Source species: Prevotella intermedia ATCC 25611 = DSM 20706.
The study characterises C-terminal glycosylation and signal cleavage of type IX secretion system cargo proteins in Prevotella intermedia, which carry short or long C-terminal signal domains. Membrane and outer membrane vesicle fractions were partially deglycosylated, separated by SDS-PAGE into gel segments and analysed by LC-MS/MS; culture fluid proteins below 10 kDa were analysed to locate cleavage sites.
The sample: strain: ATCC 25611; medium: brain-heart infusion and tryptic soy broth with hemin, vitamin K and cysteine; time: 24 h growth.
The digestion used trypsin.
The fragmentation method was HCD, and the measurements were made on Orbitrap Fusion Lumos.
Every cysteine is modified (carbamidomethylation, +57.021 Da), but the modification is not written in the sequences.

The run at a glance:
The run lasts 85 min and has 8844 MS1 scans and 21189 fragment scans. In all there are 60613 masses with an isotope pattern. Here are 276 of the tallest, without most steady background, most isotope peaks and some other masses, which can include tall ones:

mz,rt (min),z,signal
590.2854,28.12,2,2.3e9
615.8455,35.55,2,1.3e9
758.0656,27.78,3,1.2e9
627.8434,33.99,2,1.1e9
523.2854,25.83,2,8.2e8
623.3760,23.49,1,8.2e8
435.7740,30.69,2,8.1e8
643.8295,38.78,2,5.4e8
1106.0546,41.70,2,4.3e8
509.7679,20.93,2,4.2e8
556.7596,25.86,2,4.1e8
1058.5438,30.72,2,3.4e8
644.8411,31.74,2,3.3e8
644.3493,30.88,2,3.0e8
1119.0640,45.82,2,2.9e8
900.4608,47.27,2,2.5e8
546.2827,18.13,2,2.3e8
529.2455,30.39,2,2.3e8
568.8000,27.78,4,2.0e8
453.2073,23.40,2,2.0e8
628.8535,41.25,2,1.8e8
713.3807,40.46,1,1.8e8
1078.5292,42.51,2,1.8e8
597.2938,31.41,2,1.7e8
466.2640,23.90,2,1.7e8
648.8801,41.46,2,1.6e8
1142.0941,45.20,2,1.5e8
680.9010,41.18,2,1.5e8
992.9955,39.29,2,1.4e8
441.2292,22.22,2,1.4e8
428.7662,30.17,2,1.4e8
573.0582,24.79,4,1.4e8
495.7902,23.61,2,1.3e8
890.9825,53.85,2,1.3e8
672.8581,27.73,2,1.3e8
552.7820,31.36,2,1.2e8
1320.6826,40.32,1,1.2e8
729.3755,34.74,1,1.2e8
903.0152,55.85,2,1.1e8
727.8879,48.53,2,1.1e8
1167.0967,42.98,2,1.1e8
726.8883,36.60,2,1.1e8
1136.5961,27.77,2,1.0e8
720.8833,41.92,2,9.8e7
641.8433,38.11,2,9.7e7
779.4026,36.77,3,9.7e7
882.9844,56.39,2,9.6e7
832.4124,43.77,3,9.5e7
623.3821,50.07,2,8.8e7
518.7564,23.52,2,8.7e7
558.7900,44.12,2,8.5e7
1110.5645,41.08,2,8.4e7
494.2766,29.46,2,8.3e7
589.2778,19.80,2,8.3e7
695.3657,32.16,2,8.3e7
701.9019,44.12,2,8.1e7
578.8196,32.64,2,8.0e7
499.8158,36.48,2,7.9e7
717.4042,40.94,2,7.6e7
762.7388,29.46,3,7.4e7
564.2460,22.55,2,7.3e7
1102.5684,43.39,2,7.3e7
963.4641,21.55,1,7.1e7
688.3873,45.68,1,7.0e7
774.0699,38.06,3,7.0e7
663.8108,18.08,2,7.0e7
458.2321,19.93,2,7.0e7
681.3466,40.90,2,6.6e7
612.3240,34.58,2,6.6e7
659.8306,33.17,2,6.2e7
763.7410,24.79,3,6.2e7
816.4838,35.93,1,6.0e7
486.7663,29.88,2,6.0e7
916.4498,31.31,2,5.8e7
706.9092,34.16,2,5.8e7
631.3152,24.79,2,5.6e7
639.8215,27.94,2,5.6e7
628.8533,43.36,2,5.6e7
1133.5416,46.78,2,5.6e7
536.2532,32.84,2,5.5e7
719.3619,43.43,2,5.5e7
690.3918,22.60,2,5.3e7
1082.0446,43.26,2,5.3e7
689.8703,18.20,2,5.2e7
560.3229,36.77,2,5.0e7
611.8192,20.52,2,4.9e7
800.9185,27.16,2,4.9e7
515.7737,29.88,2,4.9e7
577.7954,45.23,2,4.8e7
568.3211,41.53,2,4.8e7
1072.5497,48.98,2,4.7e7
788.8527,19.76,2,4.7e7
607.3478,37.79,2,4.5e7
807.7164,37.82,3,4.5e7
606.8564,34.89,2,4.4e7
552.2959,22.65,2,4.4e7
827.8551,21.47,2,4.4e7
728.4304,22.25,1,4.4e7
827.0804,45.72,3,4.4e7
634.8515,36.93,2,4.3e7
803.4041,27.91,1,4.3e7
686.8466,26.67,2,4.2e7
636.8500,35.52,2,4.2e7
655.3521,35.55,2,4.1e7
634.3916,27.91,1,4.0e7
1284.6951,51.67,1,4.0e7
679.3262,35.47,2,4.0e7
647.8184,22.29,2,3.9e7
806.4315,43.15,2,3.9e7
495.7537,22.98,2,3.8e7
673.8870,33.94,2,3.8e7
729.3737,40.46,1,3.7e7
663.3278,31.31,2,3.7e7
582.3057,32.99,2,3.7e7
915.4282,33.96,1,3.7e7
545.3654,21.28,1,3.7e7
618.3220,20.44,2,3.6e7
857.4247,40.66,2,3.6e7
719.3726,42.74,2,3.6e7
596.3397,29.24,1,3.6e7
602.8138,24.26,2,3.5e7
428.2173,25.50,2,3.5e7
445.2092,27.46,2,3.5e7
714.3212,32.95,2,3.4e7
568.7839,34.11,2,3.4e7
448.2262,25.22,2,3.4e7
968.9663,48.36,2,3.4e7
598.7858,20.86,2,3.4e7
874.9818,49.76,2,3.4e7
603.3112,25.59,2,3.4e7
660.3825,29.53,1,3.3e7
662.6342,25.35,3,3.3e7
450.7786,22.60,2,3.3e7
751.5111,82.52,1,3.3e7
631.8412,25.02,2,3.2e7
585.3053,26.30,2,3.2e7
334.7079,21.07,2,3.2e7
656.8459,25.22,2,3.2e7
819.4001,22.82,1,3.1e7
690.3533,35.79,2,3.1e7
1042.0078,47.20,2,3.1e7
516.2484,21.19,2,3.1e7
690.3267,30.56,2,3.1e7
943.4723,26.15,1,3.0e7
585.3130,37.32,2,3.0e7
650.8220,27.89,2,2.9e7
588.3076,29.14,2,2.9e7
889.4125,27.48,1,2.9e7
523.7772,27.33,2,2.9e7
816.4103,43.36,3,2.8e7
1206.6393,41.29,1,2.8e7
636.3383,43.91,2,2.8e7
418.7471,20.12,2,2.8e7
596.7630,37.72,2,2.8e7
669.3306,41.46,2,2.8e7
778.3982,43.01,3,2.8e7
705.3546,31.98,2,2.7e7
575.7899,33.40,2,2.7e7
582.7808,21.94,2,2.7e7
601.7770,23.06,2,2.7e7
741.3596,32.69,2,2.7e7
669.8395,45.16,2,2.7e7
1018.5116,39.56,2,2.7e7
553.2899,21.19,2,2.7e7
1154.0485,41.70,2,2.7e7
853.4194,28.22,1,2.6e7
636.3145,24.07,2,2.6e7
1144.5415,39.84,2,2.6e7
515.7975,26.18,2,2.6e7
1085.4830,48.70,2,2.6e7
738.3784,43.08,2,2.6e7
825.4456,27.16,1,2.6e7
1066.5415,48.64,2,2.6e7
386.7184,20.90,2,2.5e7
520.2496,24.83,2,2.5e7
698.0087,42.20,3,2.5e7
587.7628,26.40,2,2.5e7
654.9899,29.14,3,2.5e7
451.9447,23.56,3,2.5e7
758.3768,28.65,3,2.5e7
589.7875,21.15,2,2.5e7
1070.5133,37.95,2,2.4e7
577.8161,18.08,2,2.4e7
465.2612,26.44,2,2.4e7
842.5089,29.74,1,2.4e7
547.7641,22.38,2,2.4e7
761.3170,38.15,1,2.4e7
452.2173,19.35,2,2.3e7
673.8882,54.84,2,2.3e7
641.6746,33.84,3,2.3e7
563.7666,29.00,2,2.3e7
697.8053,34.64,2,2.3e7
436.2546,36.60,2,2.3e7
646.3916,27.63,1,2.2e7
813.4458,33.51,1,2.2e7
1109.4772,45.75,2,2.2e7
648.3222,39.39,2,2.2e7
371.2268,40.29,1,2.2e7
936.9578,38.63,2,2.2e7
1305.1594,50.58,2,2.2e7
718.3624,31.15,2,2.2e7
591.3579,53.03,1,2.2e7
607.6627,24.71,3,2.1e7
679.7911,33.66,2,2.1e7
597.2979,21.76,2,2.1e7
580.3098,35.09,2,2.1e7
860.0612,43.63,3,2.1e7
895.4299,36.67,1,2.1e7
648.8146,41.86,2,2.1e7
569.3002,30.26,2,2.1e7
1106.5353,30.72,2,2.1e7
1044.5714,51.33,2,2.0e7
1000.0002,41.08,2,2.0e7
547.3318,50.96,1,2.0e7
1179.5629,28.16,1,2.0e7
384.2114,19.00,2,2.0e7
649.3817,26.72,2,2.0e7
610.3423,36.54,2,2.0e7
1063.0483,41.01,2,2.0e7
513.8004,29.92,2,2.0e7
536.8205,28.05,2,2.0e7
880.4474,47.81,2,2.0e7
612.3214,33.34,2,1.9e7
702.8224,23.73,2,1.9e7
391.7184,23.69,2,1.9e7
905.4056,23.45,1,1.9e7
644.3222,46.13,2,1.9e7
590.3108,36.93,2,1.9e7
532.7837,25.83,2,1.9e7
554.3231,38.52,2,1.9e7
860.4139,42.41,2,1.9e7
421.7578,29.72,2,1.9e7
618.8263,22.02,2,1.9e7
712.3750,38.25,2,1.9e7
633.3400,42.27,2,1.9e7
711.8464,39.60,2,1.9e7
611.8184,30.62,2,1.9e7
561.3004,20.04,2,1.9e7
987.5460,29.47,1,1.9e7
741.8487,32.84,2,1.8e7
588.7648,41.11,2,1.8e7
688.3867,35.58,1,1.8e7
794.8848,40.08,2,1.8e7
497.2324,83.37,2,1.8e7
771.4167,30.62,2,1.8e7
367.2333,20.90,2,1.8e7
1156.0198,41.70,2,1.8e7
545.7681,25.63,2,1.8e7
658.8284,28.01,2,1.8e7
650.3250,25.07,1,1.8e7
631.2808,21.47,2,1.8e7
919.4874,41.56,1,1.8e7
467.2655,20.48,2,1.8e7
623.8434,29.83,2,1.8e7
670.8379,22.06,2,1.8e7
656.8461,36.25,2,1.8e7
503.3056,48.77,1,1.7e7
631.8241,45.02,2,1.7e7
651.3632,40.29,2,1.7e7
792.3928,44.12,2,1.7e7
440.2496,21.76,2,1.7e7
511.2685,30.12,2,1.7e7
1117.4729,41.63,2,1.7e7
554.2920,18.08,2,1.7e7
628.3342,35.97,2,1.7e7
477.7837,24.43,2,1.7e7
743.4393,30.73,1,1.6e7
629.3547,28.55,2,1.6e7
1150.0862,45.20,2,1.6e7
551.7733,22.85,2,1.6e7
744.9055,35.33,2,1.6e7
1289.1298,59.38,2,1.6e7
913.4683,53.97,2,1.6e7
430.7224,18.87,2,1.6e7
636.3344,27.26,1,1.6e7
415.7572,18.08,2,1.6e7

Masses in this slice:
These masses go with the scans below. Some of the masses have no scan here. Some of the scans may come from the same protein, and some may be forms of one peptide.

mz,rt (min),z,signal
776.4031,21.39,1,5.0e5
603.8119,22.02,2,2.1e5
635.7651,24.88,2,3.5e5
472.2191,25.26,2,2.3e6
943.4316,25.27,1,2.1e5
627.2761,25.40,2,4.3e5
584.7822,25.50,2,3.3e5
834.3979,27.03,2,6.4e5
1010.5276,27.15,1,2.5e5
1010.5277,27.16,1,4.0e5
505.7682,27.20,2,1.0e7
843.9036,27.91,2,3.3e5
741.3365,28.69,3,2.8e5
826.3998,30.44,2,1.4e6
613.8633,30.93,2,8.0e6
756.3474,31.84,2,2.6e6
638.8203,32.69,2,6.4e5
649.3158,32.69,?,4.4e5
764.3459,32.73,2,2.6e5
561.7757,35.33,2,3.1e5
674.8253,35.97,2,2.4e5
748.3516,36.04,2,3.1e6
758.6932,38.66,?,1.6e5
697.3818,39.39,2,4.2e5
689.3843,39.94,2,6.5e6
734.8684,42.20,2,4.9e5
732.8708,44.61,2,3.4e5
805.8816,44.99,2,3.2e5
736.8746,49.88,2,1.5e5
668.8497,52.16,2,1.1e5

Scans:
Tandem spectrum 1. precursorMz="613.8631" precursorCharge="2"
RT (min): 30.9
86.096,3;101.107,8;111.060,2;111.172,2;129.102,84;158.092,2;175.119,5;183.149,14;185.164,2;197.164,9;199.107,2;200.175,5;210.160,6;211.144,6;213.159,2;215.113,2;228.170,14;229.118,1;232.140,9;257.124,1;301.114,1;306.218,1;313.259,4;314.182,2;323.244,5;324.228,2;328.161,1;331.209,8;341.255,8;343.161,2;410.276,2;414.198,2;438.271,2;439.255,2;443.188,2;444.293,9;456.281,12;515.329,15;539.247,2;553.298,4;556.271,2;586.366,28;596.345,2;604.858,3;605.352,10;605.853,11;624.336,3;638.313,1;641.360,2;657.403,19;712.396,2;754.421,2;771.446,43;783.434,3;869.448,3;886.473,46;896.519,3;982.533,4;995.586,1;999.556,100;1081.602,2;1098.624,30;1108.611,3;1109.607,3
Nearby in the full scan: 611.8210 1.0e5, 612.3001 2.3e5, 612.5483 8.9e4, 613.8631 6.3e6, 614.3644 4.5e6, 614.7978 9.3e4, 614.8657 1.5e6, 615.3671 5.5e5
Peak labels:
175.119  y1
232.140  y2
331.209  y3
444.293  y4
515.329  y5
586.366  y6
657.403  y7
771.446  y8
886.473  y9
999.556  y10
1098.624  y11
228.170  b2
341.255  b3
456.281  b4
641.360  b6
712.396  b7
783.434  b8
896.519  b9
995.586  b10
158.092  y1-NH3
215.113  y2-NH3
314.182  y3-NH3
754.421  y8-NH3
869.448  y9-NH3
982.533  y10-NH3
1081.602  y11-NH3
210.160  b2-H2O
211.144  b2-NH3
323.244  b3-H2O
324.228  b3-NH3
438.271  b4-H2O
439.255  b4-NH3
553.298  b5-NH3
624.336  b6-NH3
101.107  a1
200.175  a2
313.259  a3
604.858  precursor-H2O++
605.352  precursor-NH3++
185.164  internal VL-CO
213.159  internal VL
229.118  internal LD
257.124  internal NAA
301.114  internal DNA
328.161  internal NAAA
343.161  internal LDN
414.198  internal LDNA
86.096  immonium L/I
605.853  precursor-NH3++ iso1
Interpretation: KVLDNAAAIVGR (firm)

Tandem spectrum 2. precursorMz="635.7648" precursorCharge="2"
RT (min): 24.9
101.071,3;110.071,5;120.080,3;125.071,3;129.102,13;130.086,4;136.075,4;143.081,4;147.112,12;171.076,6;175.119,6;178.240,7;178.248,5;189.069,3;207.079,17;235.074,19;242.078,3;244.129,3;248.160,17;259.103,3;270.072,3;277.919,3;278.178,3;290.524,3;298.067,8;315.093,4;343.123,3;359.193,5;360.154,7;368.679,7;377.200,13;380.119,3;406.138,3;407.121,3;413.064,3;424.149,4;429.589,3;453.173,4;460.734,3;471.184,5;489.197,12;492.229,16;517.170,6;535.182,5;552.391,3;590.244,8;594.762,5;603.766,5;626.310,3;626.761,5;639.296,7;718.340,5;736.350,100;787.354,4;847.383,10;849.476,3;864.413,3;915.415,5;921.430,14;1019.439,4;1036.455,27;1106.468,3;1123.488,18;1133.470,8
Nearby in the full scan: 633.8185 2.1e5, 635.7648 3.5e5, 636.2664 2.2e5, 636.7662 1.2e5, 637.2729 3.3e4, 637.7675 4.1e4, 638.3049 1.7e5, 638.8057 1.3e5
Peak labels:
147.112  y1
248.160  y2
377.200  y3
492.229  y4
639.296  y5
736.350  y6
368.679  y6++
864.413  y7
921.430  y8
1036.455  y9
1123.488  y10
235.074  b2
407.121  b4
535.182  b5
129.102  y1-H2O
130.086  y1-NH3
359.193  y3-H2O
718.340  y6-H2O
847.383  y7-NH3
1019.439  y9-NH3
1106.468  y10-NH3
171.076  b2-CH4SO
343.123  b4-CH4SO
471.184  b5-CH4SO
517.170  b5-H2O
207.079  a2
603.766  precursor-CH4SO++
626.761  precursor-H2O++
360.154  internal PFD
489.197  internal PFDE
590.244  internal PFDET
101.071  immonium Q
120.080  immonium F
Interpretation: M[Oxidation]SN[Deamidated]GQPFDETK (firm)

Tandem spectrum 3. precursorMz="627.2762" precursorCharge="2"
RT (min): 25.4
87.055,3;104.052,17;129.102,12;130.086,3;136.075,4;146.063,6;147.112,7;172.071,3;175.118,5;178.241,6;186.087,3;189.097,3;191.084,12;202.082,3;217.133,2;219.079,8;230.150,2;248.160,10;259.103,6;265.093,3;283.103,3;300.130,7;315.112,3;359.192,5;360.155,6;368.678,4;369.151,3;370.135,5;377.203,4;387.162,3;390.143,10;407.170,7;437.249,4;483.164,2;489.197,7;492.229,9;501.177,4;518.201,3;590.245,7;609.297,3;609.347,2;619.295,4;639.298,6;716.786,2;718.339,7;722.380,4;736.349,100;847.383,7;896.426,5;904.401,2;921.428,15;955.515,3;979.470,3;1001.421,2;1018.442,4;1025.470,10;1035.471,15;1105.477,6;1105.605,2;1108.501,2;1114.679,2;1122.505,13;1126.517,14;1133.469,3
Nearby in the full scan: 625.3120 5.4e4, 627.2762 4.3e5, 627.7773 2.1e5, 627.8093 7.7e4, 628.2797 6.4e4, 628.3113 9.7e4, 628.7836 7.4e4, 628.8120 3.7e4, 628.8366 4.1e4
Compared with scan 2, this peptide measures about 16.98 Da lighter. Recurring here: that scan's y1, y2, y3, y4, y5, y6, y6++ and y8. Shifted by that mass: scan 2's b4 to 390.143, b5 to 518.201.
Peak labels:
147.112  y1
248.160  y2
377.203  y3
492.229  y4
639.298  y5
736.349  y6
368.678  y6++
921.428  y8
1035.471  y9
1122.505  y10
219.079  b2
390.143  b4
518.201  b5
129.102  y1-H2O
130.086  y1-NH3
230.150  y2-H2O
359.192  y3-H2O
718.339  y6-H2O
847.383  y7-NH3
904.401  y8-NH3
1018.442  y9-NH3
1105.477  y10-NH3
315.112  b3-H2O
501.177  b5-NH3
191.084  a2
172.071  internal NG
186.087  internal GQ
202.082  internal SN
259.103  internal SNG
300.130  internal NGQ
360.155  internal PFD
387.162  internal SNGQ
489.197  internal PFDE
590.245  internal PFDET
87.055  immonium N
104.052  immonium M
Interpretation: MSNGQPFDETK (firm)

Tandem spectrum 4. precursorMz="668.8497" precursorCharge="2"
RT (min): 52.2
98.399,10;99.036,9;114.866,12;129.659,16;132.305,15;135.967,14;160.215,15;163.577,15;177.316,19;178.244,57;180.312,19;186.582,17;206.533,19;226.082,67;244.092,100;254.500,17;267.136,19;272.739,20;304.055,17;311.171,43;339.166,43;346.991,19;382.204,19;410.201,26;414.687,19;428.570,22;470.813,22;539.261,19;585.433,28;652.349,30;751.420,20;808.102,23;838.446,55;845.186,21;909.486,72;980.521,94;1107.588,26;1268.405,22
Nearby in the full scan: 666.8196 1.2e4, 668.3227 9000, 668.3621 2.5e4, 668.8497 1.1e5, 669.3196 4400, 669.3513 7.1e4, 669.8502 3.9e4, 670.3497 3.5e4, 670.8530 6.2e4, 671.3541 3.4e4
Peak labels:
539.261  y4
652.349  y5
751.420  y6
838.446  y7
909.486  y8
980.521  y9
244.092  b2
226.082  b2-H2O
339.166  b3-H2O
410.201  b4-H2O
Interpretation: ENIAASVLNFMK (firm)

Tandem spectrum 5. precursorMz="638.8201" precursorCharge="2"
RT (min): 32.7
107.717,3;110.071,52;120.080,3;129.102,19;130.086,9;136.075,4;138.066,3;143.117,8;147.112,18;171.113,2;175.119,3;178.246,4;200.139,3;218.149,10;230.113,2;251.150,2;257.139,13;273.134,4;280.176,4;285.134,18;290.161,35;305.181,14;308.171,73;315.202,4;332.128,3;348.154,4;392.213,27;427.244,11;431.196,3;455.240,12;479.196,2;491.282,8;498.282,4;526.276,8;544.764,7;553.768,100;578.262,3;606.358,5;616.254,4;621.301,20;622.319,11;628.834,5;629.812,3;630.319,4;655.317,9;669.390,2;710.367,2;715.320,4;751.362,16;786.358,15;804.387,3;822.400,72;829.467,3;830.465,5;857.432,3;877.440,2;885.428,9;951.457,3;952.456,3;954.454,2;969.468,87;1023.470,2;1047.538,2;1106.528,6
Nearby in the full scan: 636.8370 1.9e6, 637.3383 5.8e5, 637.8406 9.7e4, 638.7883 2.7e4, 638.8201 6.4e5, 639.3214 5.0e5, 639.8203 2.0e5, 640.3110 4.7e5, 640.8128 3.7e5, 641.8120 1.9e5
Peak labels:
147.112  y1
218.149  y2
305.181  y3
392.213  y4
491.282  y5
622.319  y6
751.362  y7
822.400  y8
969.468  y9
1106.528  y10
553.768  y10++
171.113  b2
308.171  b3
455.240  b4
526.276  b5
655.317  b6
786.358  b7
885.428  b8
129.102  y1-H2O
130.086  y1-NH3
200.139  y2-H2O
804.387  y8-H2O
951.457  y9-H2O
544.764  y10-H2O++
290.161  b3-H2O
954.454  b9-H2O
143.117  a2
280.176  a3
427.244  a4
498.282  a5
857.432  a8
629.812  precursor-H2O++
251.150  internal LH
257.139  internal HF-CO
285.134  internal HF
332.128  internal AEM
348.154  internal FAE
431.196  internal AEMV
479.196  internal FAEM
110.071  immonium H
120.080  immonium F
630.319  precursor-H2O++ iso1
952.456  y9-H2O iso1
Interpretation: GLHFAEMVSSAK (firm)

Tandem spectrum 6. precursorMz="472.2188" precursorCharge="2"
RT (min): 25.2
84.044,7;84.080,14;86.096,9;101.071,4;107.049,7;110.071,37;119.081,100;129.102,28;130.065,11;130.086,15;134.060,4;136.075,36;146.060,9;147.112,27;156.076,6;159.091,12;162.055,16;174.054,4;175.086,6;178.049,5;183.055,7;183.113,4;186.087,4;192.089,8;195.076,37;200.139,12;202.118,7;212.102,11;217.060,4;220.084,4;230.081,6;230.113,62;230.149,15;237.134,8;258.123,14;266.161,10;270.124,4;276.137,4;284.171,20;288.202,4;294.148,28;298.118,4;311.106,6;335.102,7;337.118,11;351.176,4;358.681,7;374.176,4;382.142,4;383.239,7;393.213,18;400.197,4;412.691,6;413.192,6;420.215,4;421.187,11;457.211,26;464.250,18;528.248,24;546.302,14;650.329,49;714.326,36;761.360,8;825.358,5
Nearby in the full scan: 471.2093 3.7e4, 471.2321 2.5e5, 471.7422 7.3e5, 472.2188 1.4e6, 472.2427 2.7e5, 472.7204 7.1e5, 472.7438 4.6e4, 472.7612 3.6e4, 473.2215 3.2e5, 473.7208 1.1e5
Peak labels:
147.112  y1
294.148  y2
457.211  y3
528.248  y4
714.326  y5
230.113  b2
129.102  y1-H2O
130.086  y1-NH3
230.149  y2-CH4SO
276.137  y2-H2O
393.213  y3-CH4SO
464.250  y4-CH4SO
650.329  y5-CH4SO
825.358  y6-NH3
212.102  b2-H2O
202.118  a2
382.142  internal AYM[Oxidation]
421.187  internal WAY
84.044  immonium Q-NH3
84.080  immonium K-NH3
101.071  immonium Q
136.075  immonium Y
159.091  immonium W
Interpretation: TQWAYM[Oxidation]K (firm)

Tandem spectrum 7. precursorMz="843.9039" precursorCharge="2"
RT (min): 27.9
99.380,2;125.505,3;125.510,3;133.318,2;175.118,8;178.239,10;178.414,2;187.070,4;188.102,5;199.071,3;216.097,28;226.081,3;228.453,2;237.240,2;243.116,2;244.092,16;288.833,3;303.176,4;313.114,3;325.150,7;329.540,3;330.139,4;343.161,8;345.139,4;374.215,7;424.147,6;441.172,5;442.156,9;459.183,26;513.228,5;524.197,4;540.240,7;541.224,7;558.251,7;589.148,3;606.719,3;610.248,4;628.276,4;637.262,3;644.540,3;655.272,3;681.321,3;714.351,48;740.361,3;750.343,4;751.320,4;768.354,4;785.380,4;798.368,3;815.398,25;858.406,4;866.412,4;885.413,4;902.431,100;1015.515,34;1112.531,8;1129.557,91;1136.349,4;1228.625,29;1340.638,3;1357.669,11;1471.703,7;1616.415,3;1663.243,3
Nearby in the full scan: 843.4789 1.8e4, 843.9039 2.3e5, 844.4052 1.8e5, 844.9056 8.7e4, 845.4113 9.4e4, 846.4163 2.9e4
Peak labels:
175.118  y1
303.176  y2
374.215  y3
714.351  y6
815.398  y7
902.431  y8
1015.515  y9
1129.557  y10
1228.625  y11
1357.669  y12
1471.703  y13
216.097  b2
330.139  b3
459.183  b4
558.251  b5
785.380  b7
798.368  y7-NH3
1112.531  y10-NH3
1340.638  y12-NH3
199.071  b2-NH3
313.114  b3-NH3
441.172  b4-H2O
442.156  b4-NH3
540.240  b5-H2O
541.224  b5-NH3
655.272  b6-NH3
768.354  b7-NH3
188.102  a2
226.081  internal NE-H2O
244.092  internal NE
325.150  internal NEV-H2O
343.161  internal NEV
345.139  internal TNE
Interpretation: NTNEVNISTPNEAQR (firm)

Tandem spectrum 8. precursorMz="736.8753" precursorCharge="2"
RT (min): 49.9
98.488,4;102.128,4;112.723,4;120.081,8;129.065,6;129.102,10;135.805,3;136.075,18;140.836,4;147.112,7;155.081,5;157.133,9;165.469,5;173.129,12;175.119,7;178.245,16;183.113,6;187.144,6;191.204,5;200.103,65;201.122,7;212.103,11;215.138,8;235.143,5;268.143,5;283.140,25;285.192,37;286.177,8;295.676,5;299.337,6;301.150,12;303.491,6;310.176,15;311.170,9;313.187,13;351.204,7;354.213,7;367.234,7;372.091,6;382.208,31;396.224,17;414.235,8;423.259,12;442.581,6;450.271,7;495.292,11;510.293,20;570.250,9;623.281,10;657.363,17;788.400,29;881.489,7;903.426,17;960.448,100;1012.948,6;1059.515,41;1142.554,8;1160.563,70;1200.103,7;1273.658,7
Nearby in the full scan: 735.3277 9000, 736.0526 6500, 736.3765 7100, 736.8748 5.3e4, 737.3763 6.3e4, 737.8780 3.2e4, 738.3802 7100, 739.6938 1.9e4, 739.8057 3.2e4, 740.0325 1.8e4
Peak labels:
147.112  y1
310.176  y2
423.259  y3
510.293  y4
657.363  y5
788.400  y6
903.426  y7
960.448  y8
1059.515  y9
1160.563  y10
1273.658  y11
129.065  b2
200.103  b3
313.187  b4
414.235  b5
129.102  y1-H2O
1142.554  y10-H2O
396.224  b5-H2O
495.292  b6-H2O
285.192  a4
173.129  internal TV-CO
183.113  internal TV-H2O
187.144  internal IT-CO
201.122  internal TV
215.138  internal IT
286.177  internal AIT
120.081  immonium F
136.075  immonium Y
Interpretation: AGAITVGDMFSLYK (firm)

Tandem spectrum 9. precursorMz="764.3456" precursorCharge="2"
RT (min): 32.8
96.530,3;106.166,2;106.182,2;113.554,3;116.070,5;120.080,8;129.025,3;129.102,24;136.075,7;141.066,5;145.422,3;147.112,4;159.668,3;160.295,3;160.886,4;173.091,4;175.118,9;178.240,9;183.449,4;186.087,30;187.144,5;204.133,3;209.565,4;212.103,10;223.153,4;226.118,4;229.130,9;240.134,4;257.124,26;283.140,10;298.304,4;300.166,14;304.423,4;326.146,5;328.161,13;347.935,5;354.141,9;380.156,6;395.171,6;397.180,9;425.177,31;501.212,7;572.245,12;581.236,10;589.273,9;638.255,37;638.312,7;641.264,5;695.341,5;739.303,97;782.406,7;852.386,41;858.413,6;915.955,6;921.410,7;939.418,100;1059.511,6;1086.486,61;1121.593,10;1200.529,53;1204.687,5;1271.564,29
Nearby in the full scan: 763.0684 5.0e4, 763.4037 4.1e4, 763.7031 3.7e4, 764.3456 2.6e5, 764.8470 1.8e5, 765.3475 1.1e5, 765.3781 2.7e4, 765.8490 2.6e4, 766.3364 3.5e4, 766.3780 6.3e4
Peak labels:
175.118  y1
395.171  y3
581.236  y5
638.255  y6
739.303  y7
852.386  y8
939.418  y9
1086.486  y10
1200.529  y11
1271.564  y12
186.087  b3
257.124  b4
328.161  b5
589.273  b7
921.410  y9-H2O
425.177  b6-NH3
572.245  b7-NH3
229.130  a4
300.166  a5
120.080  immonium F
Interpretation: GGAAANFSITGGEM[Dioxidation]GR (good)

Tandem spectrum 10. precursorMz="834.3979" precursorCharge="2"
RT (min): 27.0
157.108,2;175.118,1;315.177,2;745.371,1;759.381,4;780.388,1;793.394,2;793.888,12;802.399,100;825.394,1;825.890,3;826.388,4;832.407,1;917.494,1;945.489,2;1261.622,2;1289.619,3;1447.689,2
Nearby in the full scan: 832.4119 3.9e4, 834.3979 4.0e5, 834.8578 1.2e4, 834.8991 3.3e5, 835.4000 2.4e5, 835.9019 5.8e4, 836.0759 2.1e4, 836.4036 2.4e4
Peak labels:
175.118  y1
745.371  b8
832.407  b9
945.489  b10
1289.619  b14
157.108  y1-H2O
315.177  y3-CH4SO
1447.689  y16-CH4SO
917.494  a10
1261.622  a14
802.399  precursor-CH4SO++
825.394  precursor-H2O++
825.890  precursor-NH3++
826.388  precursor-NH3++ iso1
Interpretation: RGGAAANFSITGGEM[Oxidation]GR (good)

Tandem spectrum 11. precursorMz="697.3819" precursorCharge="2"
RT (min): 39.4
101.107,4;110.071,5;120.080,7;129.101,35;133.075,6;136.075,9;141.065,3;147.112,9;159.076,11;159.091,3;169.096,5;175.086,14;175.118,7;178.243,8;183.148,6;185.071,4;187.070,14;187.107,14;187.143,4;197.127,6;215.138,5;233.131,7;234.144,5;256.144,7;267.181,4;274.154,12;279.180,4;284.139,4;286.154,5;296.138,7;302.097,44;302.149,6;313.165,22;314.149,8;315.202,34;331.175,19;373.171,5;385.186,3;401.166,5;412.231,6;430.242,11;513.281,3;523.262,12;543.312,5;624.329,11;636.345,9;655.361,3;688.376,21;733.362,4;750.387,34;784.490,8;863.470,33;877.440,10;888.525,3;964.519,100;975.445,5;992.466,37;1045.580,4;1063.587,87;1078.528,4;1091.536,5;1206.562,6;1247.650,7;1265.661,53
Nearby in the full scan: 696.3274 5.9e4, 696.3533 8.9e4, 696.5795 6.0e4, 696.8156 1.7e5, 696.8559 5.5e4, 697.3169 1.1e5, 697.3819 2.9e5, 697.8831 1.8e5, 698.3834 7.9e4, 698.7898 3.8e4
Peak labels:
175.118  y1
523.262  y4
636.345  y5
750.387  y6
863.470  y7
964.519  y8
1063.587  y9
1265.661  y10
331.175  b2
430.242  b3
733.362  y6-NH3
1045.580  y9-H2O
1247.650  y10-H2O
624.329  y10-H2O++
313.165  b2-H2O
314.149  b2-NH3
412.231  b3-H2O
513.281  b4-H2O
101.107  a1
688.376  precursor-H2O++
187.143  internal TI-CO
197.127  internal TI-H2O
215.138  internal TI
274.154  internal W[Oxidation]V-CO
302.149  internal W[Oxidation]V
120.080  immonium F
159.091  immonium W
Interpretation: KW[Oxidation]VTINISNFR (good)

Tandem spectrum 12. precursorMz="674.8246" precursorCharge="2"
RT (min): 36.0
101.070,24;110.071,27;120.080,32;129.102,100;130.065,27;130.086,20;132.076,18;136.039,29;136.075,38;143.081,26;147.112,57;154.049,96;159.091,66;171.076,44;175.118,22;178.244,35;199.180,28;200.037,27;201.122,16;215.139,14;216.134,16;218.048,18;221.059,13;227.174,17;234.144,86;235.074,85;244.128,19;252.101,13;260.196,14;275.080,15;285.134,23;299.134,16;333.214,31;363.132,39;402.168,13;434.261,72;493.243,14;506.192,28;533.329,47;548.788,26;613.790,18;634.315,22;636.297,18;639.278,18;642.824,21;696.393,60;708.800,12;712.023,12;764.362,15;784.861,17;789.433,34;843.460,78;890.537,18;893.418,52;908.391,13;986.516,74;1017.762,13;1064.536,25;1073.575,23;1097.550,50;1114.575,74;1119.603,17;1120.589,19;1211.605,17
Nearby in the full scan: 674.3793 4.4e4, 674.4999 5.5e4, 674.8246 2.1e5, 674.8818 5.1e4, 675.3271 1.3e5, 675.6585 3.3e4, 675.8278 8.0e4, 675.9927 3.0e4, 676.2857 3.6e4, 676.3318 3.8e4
Peak labels:
147.112  y1
234.144  y2
333.214  y3
434.261  y4
533.329  y5
696.393  y6
843.460  y7
986.516  y8
1114.575  y9
235.074  b2
363.132  b3
506.192  b4
129.102  y1-H2O
130.086  y1-NH3
216.134  y2-H2O
1097.550  y9-NH3
548.788  y9-H2O++
171.076  b2-CH4SO
299.134  b3-CH4SO
642.824  precursor-CH4SO++
201.122  internal VT
101.070  immonium Q
120.080  immonium F
136.075  immonium Y
Interpretation: SM[Oxidation]QE[Methyl]FYVTVSK (good)

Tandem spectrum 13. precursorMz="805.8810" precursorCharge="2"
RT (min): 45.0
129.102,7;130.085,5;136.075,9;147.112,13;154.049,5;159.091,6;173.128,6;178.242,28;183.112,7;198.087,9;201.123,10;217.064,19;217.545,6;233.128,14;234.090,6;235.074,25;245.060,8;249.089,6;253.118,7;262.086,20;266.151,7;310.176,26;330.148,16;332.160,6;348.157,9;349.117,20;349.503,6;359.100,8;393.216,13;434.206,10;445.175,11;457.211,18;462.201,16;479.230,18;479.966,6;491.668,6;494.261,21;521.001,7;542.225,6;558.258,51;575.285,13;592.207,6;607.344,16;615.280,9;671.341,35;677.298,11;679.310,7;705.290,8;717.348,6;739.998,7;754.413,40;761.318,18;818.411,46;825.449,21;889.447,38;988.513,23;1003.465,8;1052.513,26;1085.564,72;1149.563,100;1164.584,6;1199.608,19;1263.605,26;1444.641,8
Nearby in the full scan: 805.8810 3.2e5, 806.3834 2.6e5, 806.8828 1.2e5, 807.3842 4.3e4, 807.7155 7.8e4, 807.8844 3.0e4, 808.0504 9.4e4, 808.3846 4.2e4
Peak labels:
147.112  y1
310.176  y2
457.211  y3
558.258  y4
671.341  y5
818.411  y6
889.447  y7
1052.513  y8
1149.563  y9
575.285  y9++
1263.605  y10
201.123  b2
348.157  b3
462.201  b4
129.102  y1-H2O
130.085  y1-NH3
393.216  y3-CH4SO
494.261  y4-CH4SO
607.344  y5-CH4SO
754.413  y6-CH4SO
825.449  y7-CH4SO
988.513  y8-CH4SO
1085.564  y9-CH4SO
1199.608  y10-CH4SO
183.112  b2-H2O
330.148  b3-H2O
445.175  b4-NH3
542.225  b5-NH3
705.290  b6-NH3
173.128  a2
434.206  a4
217.064  internal SM[Oxidation]-H2O
234.090  internal M[Oxidation]N-CO
235.074  internal SM[Oxidation]
249.089  internal TM[Oxidation]
262.086  internal M[Oxidation]N
332.160  internal PYA
349.117  internal SM[Oxidation]N
479.230  internal PYAF
136.075  immonium Y
Interpretation: LSM[Oxidation]NPYAFITM[Oxidation]YK (firm)

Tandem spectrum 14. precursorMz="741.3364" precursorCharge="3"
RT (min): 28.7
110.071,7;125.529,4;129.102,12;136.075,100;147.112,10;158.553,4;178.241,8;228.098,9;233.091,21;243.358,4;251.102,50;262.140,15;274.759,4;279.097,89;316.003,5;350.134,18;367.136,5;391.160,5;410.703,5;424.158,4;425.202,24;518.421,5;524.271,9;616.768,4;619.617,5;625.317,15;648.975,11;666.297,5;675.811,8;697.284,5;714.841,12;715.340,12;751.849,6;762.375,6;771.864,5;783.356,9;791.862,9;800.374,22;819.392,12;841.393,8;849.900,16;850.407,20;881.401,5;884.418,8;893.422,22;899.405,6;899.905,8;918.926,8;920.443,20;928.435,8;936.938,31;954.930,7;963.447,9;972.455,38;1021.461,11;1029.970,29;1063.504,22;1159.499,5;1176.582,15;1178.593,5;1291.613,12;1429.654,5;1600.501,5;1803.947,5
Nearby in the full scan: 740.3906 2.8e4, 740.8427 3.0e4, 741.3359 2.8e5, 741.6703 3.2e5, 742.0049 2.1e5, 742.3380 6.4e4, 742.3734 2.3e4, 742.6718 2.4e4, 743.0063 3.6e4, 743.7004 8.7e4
Peak labels:
147.112  y1
262.140  y2
425.202  y3
524.271  y4
625.317  y5
762.375  y6
819.392  y7
920.443  y8
1063.504  y9
1176.582  y10
1291.613  y11
714.841  y12++
771.864  y13++
800.374  y14++
849.900  y15++
893.422  y16++
936.938  y17++
972.455  y18++
1029.970  y19++
279.097  b2
350.134  b3
1159.499  b11
899.405  b17++
129.102  y1-H2O
791.862  y14-NH3++
841.393  y15-NH3++
884.418  y16-H2O++
963.447  y18-H2O++
1021.461  y19-NH3++
251.102  a2
367.136  internal NHD
424.158  internal GNHD
110.071  immonium H
136.075  immonium Y
715.340  y12++ iso1
850.407  y15++ iso1
899.905  b17++ iso1
Interpretation: YDASSVGNHDIE[Methyl]TGHTVYDK (good)

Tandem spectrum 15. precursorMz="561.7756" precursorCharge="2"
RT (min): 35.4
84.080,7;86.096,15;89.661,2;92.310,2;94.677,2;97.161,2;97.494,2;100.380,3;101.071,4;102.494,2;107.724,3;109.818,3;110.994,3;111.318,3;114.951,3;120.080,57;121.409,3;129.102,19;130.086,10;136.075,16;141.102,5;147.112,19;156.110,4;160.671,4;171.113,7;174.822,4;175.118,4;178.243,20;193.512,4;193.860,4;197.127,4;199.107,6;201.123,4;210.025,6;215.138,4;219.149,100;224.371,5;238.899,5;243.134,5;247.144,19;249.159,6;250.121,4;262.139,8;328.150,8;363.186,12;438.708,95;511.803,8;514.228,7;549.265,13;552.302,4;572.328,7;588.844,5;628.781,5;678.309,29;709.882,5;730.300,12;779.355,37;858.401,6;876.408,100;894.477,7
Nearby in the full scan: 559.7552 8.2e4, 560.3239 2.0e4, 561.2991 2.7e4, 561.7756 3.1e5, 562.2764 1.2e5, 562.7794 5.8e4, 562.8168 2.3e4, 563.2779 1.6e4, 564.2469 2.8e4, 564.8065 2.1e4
Peak labels:
147.112  y1
262.139  y2
363.186  y3
549.265  y4
678.309  y5
779.355  y6
876.408  y7
438.708  y7++
247.144  b2
129.102  y1-H2O
130.086  y1-NH3
858.401  y7-H2O
219.149  a2
171.113  internal PT-CO
197.127  internal VP
199.107  internal PT
328.150  internal PTE
514.228  internal PTEW
730.300  internal PTEWTD
84.080  immonium K-NH3
120.080  immonium F
Interpretation: FVPTEWTDK (firm)

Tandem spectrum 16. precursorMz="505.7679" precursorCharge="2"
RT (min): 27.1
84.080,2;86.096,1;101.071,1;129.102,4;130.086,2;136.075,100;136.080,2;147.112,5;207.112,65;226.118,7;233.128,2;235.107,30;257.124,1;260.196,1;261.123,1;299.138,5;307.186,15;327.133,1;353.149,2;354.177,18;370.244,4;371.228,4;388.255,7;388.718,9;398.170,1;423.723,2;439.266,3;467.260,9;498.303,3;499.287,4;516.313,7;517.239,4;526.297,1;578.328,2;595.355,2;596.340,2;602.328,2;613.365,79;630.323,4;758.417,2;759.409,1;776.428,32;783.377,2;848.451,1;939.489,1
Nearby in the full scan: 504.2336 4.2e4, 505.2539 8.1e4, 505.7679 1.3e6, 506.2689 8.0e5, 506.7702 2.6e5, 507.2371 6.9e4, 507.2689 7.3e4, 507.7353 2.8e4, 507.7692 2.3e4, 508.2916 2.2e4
Peak labels:
147.112  y1
260.196  y2
388.255  y3
516.313  y4
613.365  y5
307.186  y5++
776.428  y6
388.718  y6++
939.489  y7
235.107  b2
398.170  b3
129.102  y1-H2O
130.086  y1-NH3
370.244  y3-H2O
371.228  y3-NH3
498.303  y4-H2O
499.287  y4-NH3
596.340  y5-NH3
759.409  y6-NH3
207.112  a2
226.118  internal PQ
233.128  internal YP-CO
257.124  internal QQ
261.123  internal YP
299.138  internal YY-CO
327.133  internal YY
354.177  internal PQQ
467.260  internal PQQI
517.239  internal YPQQ
84.080  immonium K-NH3
86.096  immonium L/I
101.071  immonium Q
136.075  immonium Y
Interpretation: AYYPQQIK (firm)

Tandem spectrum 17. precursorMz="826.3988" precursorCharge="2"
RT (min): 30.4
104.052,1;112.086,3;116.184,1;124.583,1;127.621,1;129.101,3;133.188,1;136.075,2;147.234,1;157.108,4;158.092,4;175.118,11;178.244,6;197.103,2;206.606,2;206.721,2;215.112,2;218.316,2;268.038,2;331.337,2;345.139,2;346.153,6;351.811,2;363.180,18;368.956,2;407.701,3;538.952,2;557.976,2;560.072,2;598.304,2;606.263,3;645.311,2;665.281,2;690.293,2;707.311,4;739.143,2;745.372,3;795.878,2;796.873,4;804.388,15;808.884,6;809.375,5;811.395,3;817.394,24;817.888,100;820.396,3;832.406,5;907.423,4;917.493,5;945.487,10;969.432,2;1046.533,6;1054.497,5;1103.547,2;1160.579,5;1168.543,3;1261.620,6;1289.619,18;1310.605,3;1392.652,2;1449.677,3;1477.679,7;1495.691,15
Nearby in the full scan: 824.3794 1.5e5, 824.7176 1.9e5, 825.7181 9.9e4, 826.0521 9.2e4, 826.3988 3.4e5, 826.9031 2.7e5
Against scan 10, the neutral mass is about 16.00 Da lighter. The peaks in common include scan 10's b8, b9, b10, b14 and y1.
Peak labels:
175.118  y1
363.180  y3
606.263  y6
707.311  y7
820.396  y8
907.423  y9
1054.497  y10
1168.543  y11
1310.605  y13
1495.691  y16
598.304  b7
745.372  b8
832.406  b9
945.487  b10
1046.533  b11
1103.547  b12
1160.579  b13
1289.619  b14
645.311  b14++
1477.679  b16
157.108  y1-H2O
158.092  y1-NH3
215.112  y2-NH3
346.153  y3-NH3
197.103  b2-NH3
407.701  b9-H2O++
917.493  a10
1261.620  a14
1449.677  a16
817.394  precursor-H2O++
817.888  precursor-NH3++
345.139  internal TGGE
104.052  immonium M
112.086  immonium R-NH3
Interpretation: RGGAAANFSITGGEMGR (firm)

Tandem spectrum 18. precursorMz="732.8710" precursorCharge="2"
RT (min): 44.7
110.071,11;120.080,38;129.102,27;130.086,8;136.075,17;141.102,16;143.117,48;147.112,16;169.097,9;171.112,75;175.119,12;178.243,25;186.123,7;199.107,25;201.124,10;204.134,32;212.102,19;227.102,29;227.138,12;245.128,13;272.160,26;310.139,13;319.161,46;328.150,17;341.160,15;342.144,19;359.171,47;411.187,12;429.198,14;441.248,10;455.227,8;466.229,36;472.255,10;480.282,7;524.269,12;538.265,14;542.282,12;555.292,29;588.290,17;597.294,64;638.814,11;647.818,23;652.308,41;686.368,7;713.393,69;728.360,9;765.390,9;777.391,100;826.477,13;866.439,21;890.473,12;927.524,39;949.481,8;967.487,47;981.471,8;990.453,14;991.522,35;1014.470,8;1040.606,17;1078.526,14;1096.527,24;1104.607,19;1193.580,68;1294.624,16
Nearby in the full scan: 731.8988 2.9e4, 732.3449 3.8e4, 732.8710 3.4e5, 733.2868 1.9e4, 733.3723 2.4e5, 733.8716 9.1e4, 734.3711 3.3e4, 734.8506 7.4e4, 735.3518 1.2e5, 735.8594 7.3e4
Peak labels:
147.112  y1
204.134  y2
319.161  y3
466.229  y4
652.308  y5
765.390  y6
866.439  y7
967.487  y8
1096.527  y9
1193.580  y10
597.294  y10++
1294.624  y11
647.818  y11++
171.112  b2
272.160  b3
129.102  y1-H2O
130.086  y1-NH3
186.123  y2-H2O
949.481  y8-H2O
1078.526  y9-H2O
588.290  y10-H2O++
638.814  y11-H2O++
143.117  a2
199.107  internal TP
201.124  internal VT
227.102  internal PE
310.139  internal TPE-H2O
328.150  internal TPE
429.198  internal TPET
542.282  internal PETTI
728.360  internal PETTIW
120.080  immonium F
Interpretation: AVTPETTIWFDGK (firm)
Likely also present: NPFLTIPTSVM[Oxidation]AR (2+, m/z 731.89): y1 175.119, b2 212.102, b3 359.171, b4 472.255, y7 777.391, y8 890.473, y9 991.522, y10 1104.607

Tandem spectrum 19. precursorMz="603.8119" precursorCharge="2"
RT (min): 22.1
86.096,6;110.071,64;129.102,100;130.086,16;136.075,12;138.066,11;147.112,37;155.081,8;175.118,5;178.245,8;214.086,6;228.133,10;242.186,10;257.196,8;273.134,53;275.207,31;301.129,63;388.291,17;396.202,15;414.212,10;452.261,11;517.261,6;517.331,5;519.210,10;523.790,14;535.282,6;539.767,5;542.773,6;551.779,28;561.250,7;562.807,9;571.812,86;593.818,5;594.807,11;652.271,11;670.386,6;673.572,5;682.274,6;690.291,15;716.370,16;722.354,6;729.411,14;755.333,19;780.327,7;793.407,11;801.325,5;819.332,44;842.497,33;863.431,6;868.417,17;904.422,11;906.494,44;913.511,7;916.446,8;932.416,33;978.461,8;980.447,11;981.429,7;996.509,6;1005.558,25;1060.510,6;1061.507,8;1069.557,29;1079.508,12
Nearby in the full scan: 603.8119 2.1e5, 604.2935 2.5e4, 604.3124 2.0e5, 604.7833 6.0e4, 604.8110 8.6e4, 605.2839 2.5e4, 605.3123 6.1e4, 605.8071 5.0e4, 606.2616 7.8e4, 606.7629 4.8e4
Peak labels:
147.112  y1
275.207  y2
388.291  y3
517.331  y4
793.407  y6
906.494  y7
1069.557  y8
535.282  y8++
301.129  b2
414.212  b3
561.250  b4
690.291  b5
819.332  b6
932.416  b7
1060.510  b8
129.102  y1-H2O
130.086  y1-NH3
257.196  y2-H2O
729.411  y6-CH4SO
842.497  y7-CH4SO
1005.558  y8-CH4SO
396.202  b3-H2O
755.333  b6-CH4SO
801.325  b6-H2O
868.417  b7-CH4SO
996.509  b8-CH4SO
273.134  a2
904.422  a7
571.812  precursor-CH4SO++
594.807  precursor-H2O++
242.186  internal IK
519.210  internal LM[Oxidation]EE
86.096  immonium L/I
110.071  immonium H
136.075  immonium Y
Interpretation: HYLM[Oxidation]EEIKK (firm)

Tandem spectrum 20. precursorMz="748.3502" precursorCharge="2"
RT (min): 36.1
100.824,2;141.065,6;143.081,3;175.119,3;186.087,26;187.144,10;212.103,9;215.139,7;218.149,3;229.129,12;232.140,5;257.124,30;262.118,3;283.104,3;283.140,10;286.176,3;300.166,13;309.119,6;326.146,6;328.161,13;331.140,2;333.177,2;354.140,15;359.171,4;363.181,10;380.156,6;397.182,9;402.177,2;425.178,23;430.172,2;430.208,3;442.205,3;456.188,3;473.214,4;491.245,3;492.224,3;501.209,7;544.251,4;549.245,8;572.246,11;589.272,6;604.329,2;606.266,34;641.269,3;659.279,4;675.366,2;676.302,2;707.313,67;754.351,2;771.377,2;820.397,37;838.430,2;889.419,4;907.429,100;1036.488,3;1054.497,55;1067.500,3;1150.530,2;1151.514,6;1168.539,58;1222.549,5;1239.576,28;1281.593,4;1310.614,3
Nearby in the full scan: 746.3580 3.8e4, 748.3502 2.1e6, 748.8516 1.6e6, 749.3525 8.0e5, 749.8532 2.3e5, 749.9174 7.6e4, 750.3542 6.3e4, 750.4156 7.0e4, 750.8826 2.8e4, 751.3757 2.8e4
Against scan 9, this peptide measures about 31.99 Da lighter. The peaks in common include scan 9's b3, b4, b5, b7 and y1. Shifted by that mass: that scan's y3 to 363.181, y5 to 549.245, y6 to 606.266, y7 to 707.313, y8 to 820.397.
Peak labels:
175.119  y1
232.140  y2
363.181  y3
492.224  y4
549.245  y5
606.266  y6
707.313  y7
820.397  y8
907.429  y9
1054.497  y10
1168.539  y11
1239.576  y12
1310.614  y13
186.087  b3
257.124  b4
328.161  b5
442.205  b6
589.272  b7
676.302  b8
889.419  y9-H2O
1036.488  y10-H2O
1150.530  y11-H2O
1151.514  y11-NH3
1222.549  y12-NH3
425.178  b6-NH3
572.246  b7-NH3
659.279  b8-NH3
771.377  b9-H2O
229.129  a4
300.166  a5
143.081  internal AA
187.144  internal IT-CO
215.139  internal IT
262.118  internal NF
Interpretation: GGAAANFSITGGEMGR (firm)

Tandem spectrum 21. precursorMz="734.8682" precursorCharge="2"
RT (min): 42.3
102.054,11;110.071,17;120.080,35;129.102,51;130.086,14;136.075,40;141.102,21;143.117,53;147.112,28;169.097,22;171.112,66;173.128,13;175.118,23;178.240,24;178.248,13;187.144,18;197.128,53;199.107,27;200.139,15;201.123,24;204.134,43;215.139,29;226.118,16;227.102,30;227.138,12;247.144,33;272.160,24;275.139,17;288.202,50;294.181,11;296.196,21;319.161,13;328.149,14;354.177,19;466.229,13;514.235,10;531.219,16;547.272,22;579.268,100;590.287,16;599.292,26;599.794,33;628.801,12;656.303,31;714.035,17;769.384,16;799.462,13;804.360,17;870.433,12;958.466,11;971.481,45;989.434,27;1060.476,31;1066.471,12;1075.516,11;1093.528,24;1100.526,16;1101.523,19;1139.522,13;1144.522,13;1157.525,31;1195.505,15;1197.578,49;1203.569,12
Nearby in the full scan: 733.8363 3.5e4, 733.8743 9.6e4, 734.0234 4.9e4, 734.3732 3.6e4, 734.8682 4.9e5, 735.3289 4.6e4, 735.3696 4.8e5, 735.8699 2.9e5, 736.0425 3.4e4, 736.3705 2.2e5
Against scan 18, the neutral mass is about 3.99 Da heavier. The peaks in common include scan 18's b2, b3, y1, y2, y3 and y4. Shifted by that mass: scan 18's y5 to 656.303, y6 to 769.384, y7 to 870.433, y8 to 971.481, y9 to 1100.526.
Peak labels:
147.112  y1
204.134  y2
319.161  y3
466.229  y4
656.303  y5
769.384  y6
870.433  y7
971.481  y8
1100.526  y9
1197.578  y10
171.112  b2
272.160  b3
129.102  y1-H2O
130.086  y1-NH3
590.287  y10-H2O++
143.117  a2
328.149  internal TPE
102.054  immonium E
120.080  immonium F
1101.523  y9 iso1
Interpretation: AVTPETTIW[Trp->Kynurenin]FDGK (good)

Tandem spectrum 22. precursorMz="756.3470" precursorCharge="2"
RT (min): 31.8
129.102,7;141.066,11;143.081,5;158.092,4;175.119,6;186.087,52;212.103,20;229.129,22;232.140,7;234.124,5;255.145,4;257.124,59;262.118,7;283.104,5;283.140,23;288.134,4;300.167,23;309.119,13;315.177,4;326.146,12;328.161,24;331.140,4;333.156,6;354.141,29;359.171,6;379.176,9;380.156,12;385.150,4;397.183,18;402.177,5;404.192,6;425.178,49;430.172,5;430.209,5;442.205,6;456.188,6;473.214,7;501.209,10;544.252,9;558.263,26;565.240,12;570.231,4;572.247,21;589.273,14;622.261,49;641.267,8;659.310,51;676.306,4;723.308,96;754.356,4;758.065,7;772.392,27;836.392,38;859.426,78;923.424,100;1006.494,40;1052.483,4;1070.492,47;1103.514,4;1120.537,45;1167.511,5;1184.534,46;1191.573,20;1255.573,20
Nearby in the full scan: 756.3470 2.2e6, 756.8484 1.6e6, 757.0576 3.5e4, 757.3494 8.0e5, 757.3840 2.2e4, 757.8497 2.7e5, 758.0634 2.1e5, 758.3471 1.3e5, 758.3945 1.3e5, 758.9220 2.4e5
Compared with scan 20, the neutral mass is about 15.99 Da heavier. The peaks in common include scan 20's b3, b4, b5, b6, b7, b8, y1 and y2. Moved by the same mass: scan 20's y3 to 379.176, y5 to 565.240, y6 to 622.261, y7 to 723.308, y8 to 836.392.
Peak labels:
175.119  y1
232.140  y2
379.176  y3
565.240  y5
622.261  y6
723.308  y7
836.392  y8
923.424  y9
1070.492  y10
1184.534  y11
1255.573  y12
186.087  b3
257.124  b4
328.161  b5
442.205  b6
589.273  b7
676.306  b8
315.177  y3-CH4SO
558.263  y6-CH4SO
659.310  y7-CH4SO
772.392  y8-CH4SO
859.426  y9-CH4SO
1006.494  y10-CH4SO
1052.483  y10-H2O
1120.537  y11-CH4SO
1167.511  y11-NH3
1191.573  y12-CH4SO
425.178  b6-NH3
572.247  b7-NH3
158.092  a3
229.129  a4
300.167  a5
143.081  internal AA
234.124  internal NF-CO
262.118  internal NF
333.156  internal ANF
404.192  internal AANF
Interpretation: GGAAANFSITGGEM[Oxidation]GR (firm)

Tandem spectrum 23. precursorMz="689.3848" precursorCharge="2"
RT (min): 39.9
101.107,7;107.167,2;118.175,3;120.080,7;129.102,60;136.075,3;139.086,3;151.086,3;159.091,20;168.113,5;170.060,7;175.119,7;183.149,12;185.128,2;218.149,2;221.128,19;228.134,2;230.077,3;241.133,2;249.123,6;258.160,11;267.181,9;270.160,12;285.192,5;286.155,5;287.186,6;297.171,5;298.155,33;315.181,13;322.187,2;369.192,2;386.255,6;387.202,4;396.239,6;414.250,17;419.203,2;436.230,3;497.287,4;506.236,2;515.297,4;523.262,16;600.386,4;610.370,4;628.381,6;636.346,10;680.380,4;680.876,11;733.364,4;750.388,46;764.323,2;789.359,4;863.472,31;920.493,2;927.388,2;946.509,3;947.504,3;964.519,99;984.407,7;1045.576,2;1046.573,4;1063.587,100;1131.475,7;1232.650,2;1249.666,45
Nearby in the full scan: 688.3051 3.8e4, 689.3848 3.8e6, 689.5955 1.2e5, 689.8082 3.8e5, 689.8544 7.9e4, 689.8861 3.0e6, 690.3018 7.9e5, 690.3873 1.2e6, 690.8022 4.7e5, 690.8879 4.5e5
Against scan 11, this peptide measures about 15.99 Da lighter. Shared peaks include scan 11's y1, y4, y5, y6, y7, y8 and y9. Shifted by that mass: that scan's b2 to 315.181, b3 to 414.250, y10 to 1249.666.
Peak labels:
175.119  y1
322.187  y2
436.230  y3
523.262  y4
636.346  y5
750.388  y6
863.472  y7
964.519  y8
1063.587  y9
1249.666  y10
315.181  b2
414.250  b3
515.297  b4
628.381  b5
419.203  y3-NH3
506.236  y4-NH3
733.364  y6-NH3
946.509  y8-H2O
1045.576  y9-H2O
1232.650  y10-NH3
297.171  b2-H2O
298.155  b2-NH3
396.239  b3-H2O
497.287  b4-H2O
610.370  b5-H2O
101.107  a1
287.186  a2
386.255  a3
600.386  a5
680.380  precursor-H2O++
680.876  precursor-NH3++
228.134  internal IN
258.160  internal WV-CO
286.155  internal WV
369.192  internal WVT-H2O
387.202  internal WVT
120.080  immonium F
159.091  immonium W
Interpretation: KWVTINISNFR (firm)
Likely also present: TFFGYNDMADAK (2+, m/z 690.30): y2 218.149, b2 249.123, y7 764.323, y8 927.388, y9 984.407, y10 1131.475

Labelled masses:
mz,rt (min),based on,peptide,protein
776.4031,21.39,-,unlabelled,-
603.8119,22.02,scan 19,HYLM[Oxidation]EEIKK,Bifunctional metallophosphatase/5'-nucleotidase (A0A2M8TKX8)
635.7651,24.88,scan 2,M[Oxidation]SN[Deamidated]GQPFDETK,Bifunctional metallophosphatase/5'-nucleotidase (A0A2M8TKX8)
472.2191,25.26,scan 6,TQWAYM[Oxidation]K,Cell envelope biogenesis protein LolA (A0A2M8TQ75)
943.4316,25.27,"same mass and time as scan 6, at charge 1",TQWAYM[Oxidation]K,Cell envelope biogenesis protein LolA (A0A2M8TQ75)
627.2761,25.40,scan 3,MSNGQPFDETK,Bifunctional metallophosphatase/5'-nucleotidase (A0A2M8TKX8)
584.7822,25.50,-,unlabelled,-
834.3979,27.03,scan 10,RGGAAANFSITGGEM[Oxidation]GR,Cell envelope biogenesis protein LolA (A0A2M8TQ75)
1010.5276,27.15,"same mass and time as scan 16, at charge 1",AYYPQQIK,Cell envelope biogenesis protein LolA (A0A2M8TQ75)
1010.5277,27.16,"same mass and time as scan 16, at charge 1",AYYPQQIK,Cell envelope biogenesis protein LolA (A0A2M8TQ75)
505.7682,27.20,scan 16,AYYPQQIK,Cell envelope biogenesis protein LolA (A0A2M8TQ75)
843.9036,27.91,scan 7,NTNEVNISTPNEAQR,Cell envelope biogenesis protein LolA (A0A2M8TQ75)
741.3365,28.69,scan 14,YDASSVGNHDIE[Methyl]TGHTVYDK,Bifunctional metallophosphatase/5'-nucleotidase (A0A2M8TKX8)
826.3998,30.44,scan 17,RGGAAANFSITGGEMGR,Cell envelope biogenesis protein LolA (A0A2M8TQ75)
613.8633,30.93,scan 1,KVLDNAAAIVGR,Cell envelope biogenesis protein LolA (A0A2M8TQ75)
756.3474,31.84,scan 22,GGAAANFSITGGEM[Oxidation]GR,Cell envelope biogenesis protein LolA (A0A2M8TQ75)
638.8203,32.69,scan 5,GLHFAEMVSSAK,Bifunctional metallophosphatase/5'-nucleotidase (A0A2M8TKX8)
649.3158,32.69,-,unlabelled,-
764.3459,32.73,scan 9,GGAAANFSITGGEM[Dioxidation]GR,Cell envelope biogenesis protein LolA (A0A2M8TQ75)
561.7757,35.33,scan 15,FVPTEWTDK,Bifunctional metallophosphatase/5'-nucleotidase (A0A2M8TKX8)
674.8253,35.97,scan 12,SM[Oxidation]QE[Methyl]FYVTVSK,Cell envelope biogenesis protein LolA (A0A2M8TQ75)
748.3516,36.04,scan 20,GGAAANFSITGGEMGR,Cell envelope biogenesis protein LolA (A0A2M8TQ75)
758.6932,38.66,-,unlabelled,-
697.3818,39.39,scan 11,KW[Oxidation]VTINISNFR,Cell envelope biogenesis protein LolA (A0A2M8TQ75)
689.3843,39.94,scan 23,KWVTINISNFR,Cell envelope biogenesis protein LolA (A0A2M8TQ75)
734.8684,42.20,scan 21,AVTPETTIW[Trp->Kynurenin]FDGK,Cell envelope biogenesis protein LolA (A0A2M8TQ75)
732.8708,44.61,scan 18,AVTPETTIWFDGK,Cell envelope biogenesis protein LolA (A0A2M8TQ75)
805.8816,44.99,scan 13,LSM[Oxidation]NPYAFITM[Oxidation]YK,Cell envelope biogenesis protein LolA (A0A2M8TQ75)
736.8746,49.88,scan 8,AGAITVGDMFSLYK,Bifunctional metallophosphatase/5'-nucleotidase (A0A2M8TKX8)
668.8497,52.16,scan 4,ENIAASVLNFMK,Bifunctional metallophosphatase/5'-nucleotidase (A0A2M8TKX8)

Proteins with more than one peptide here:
- Scans 1, 6, 7, 9, 10, 11, 12, 13, 16, 17, 18, 20, 21, 22 and 23: 10 peptides of Cell envelope biogenesis protein LolA (CTM58_10055, A0A2M8TQ75). These scans cover residues 29-57, 71-118, 144-162 and 168-178 of its 203 residues.
- Scans 2, 3, 4, 5, 8, 14, 15 and 19: 7 peptides of Bifunctional metallophosphatase/5'-nucleotidase (CTM59_00095, A0A2M8TKX8). These scans cover residues 99-130, 189-200, 392-405, 490-500, 543-551 and 565-573 of its 585 residues.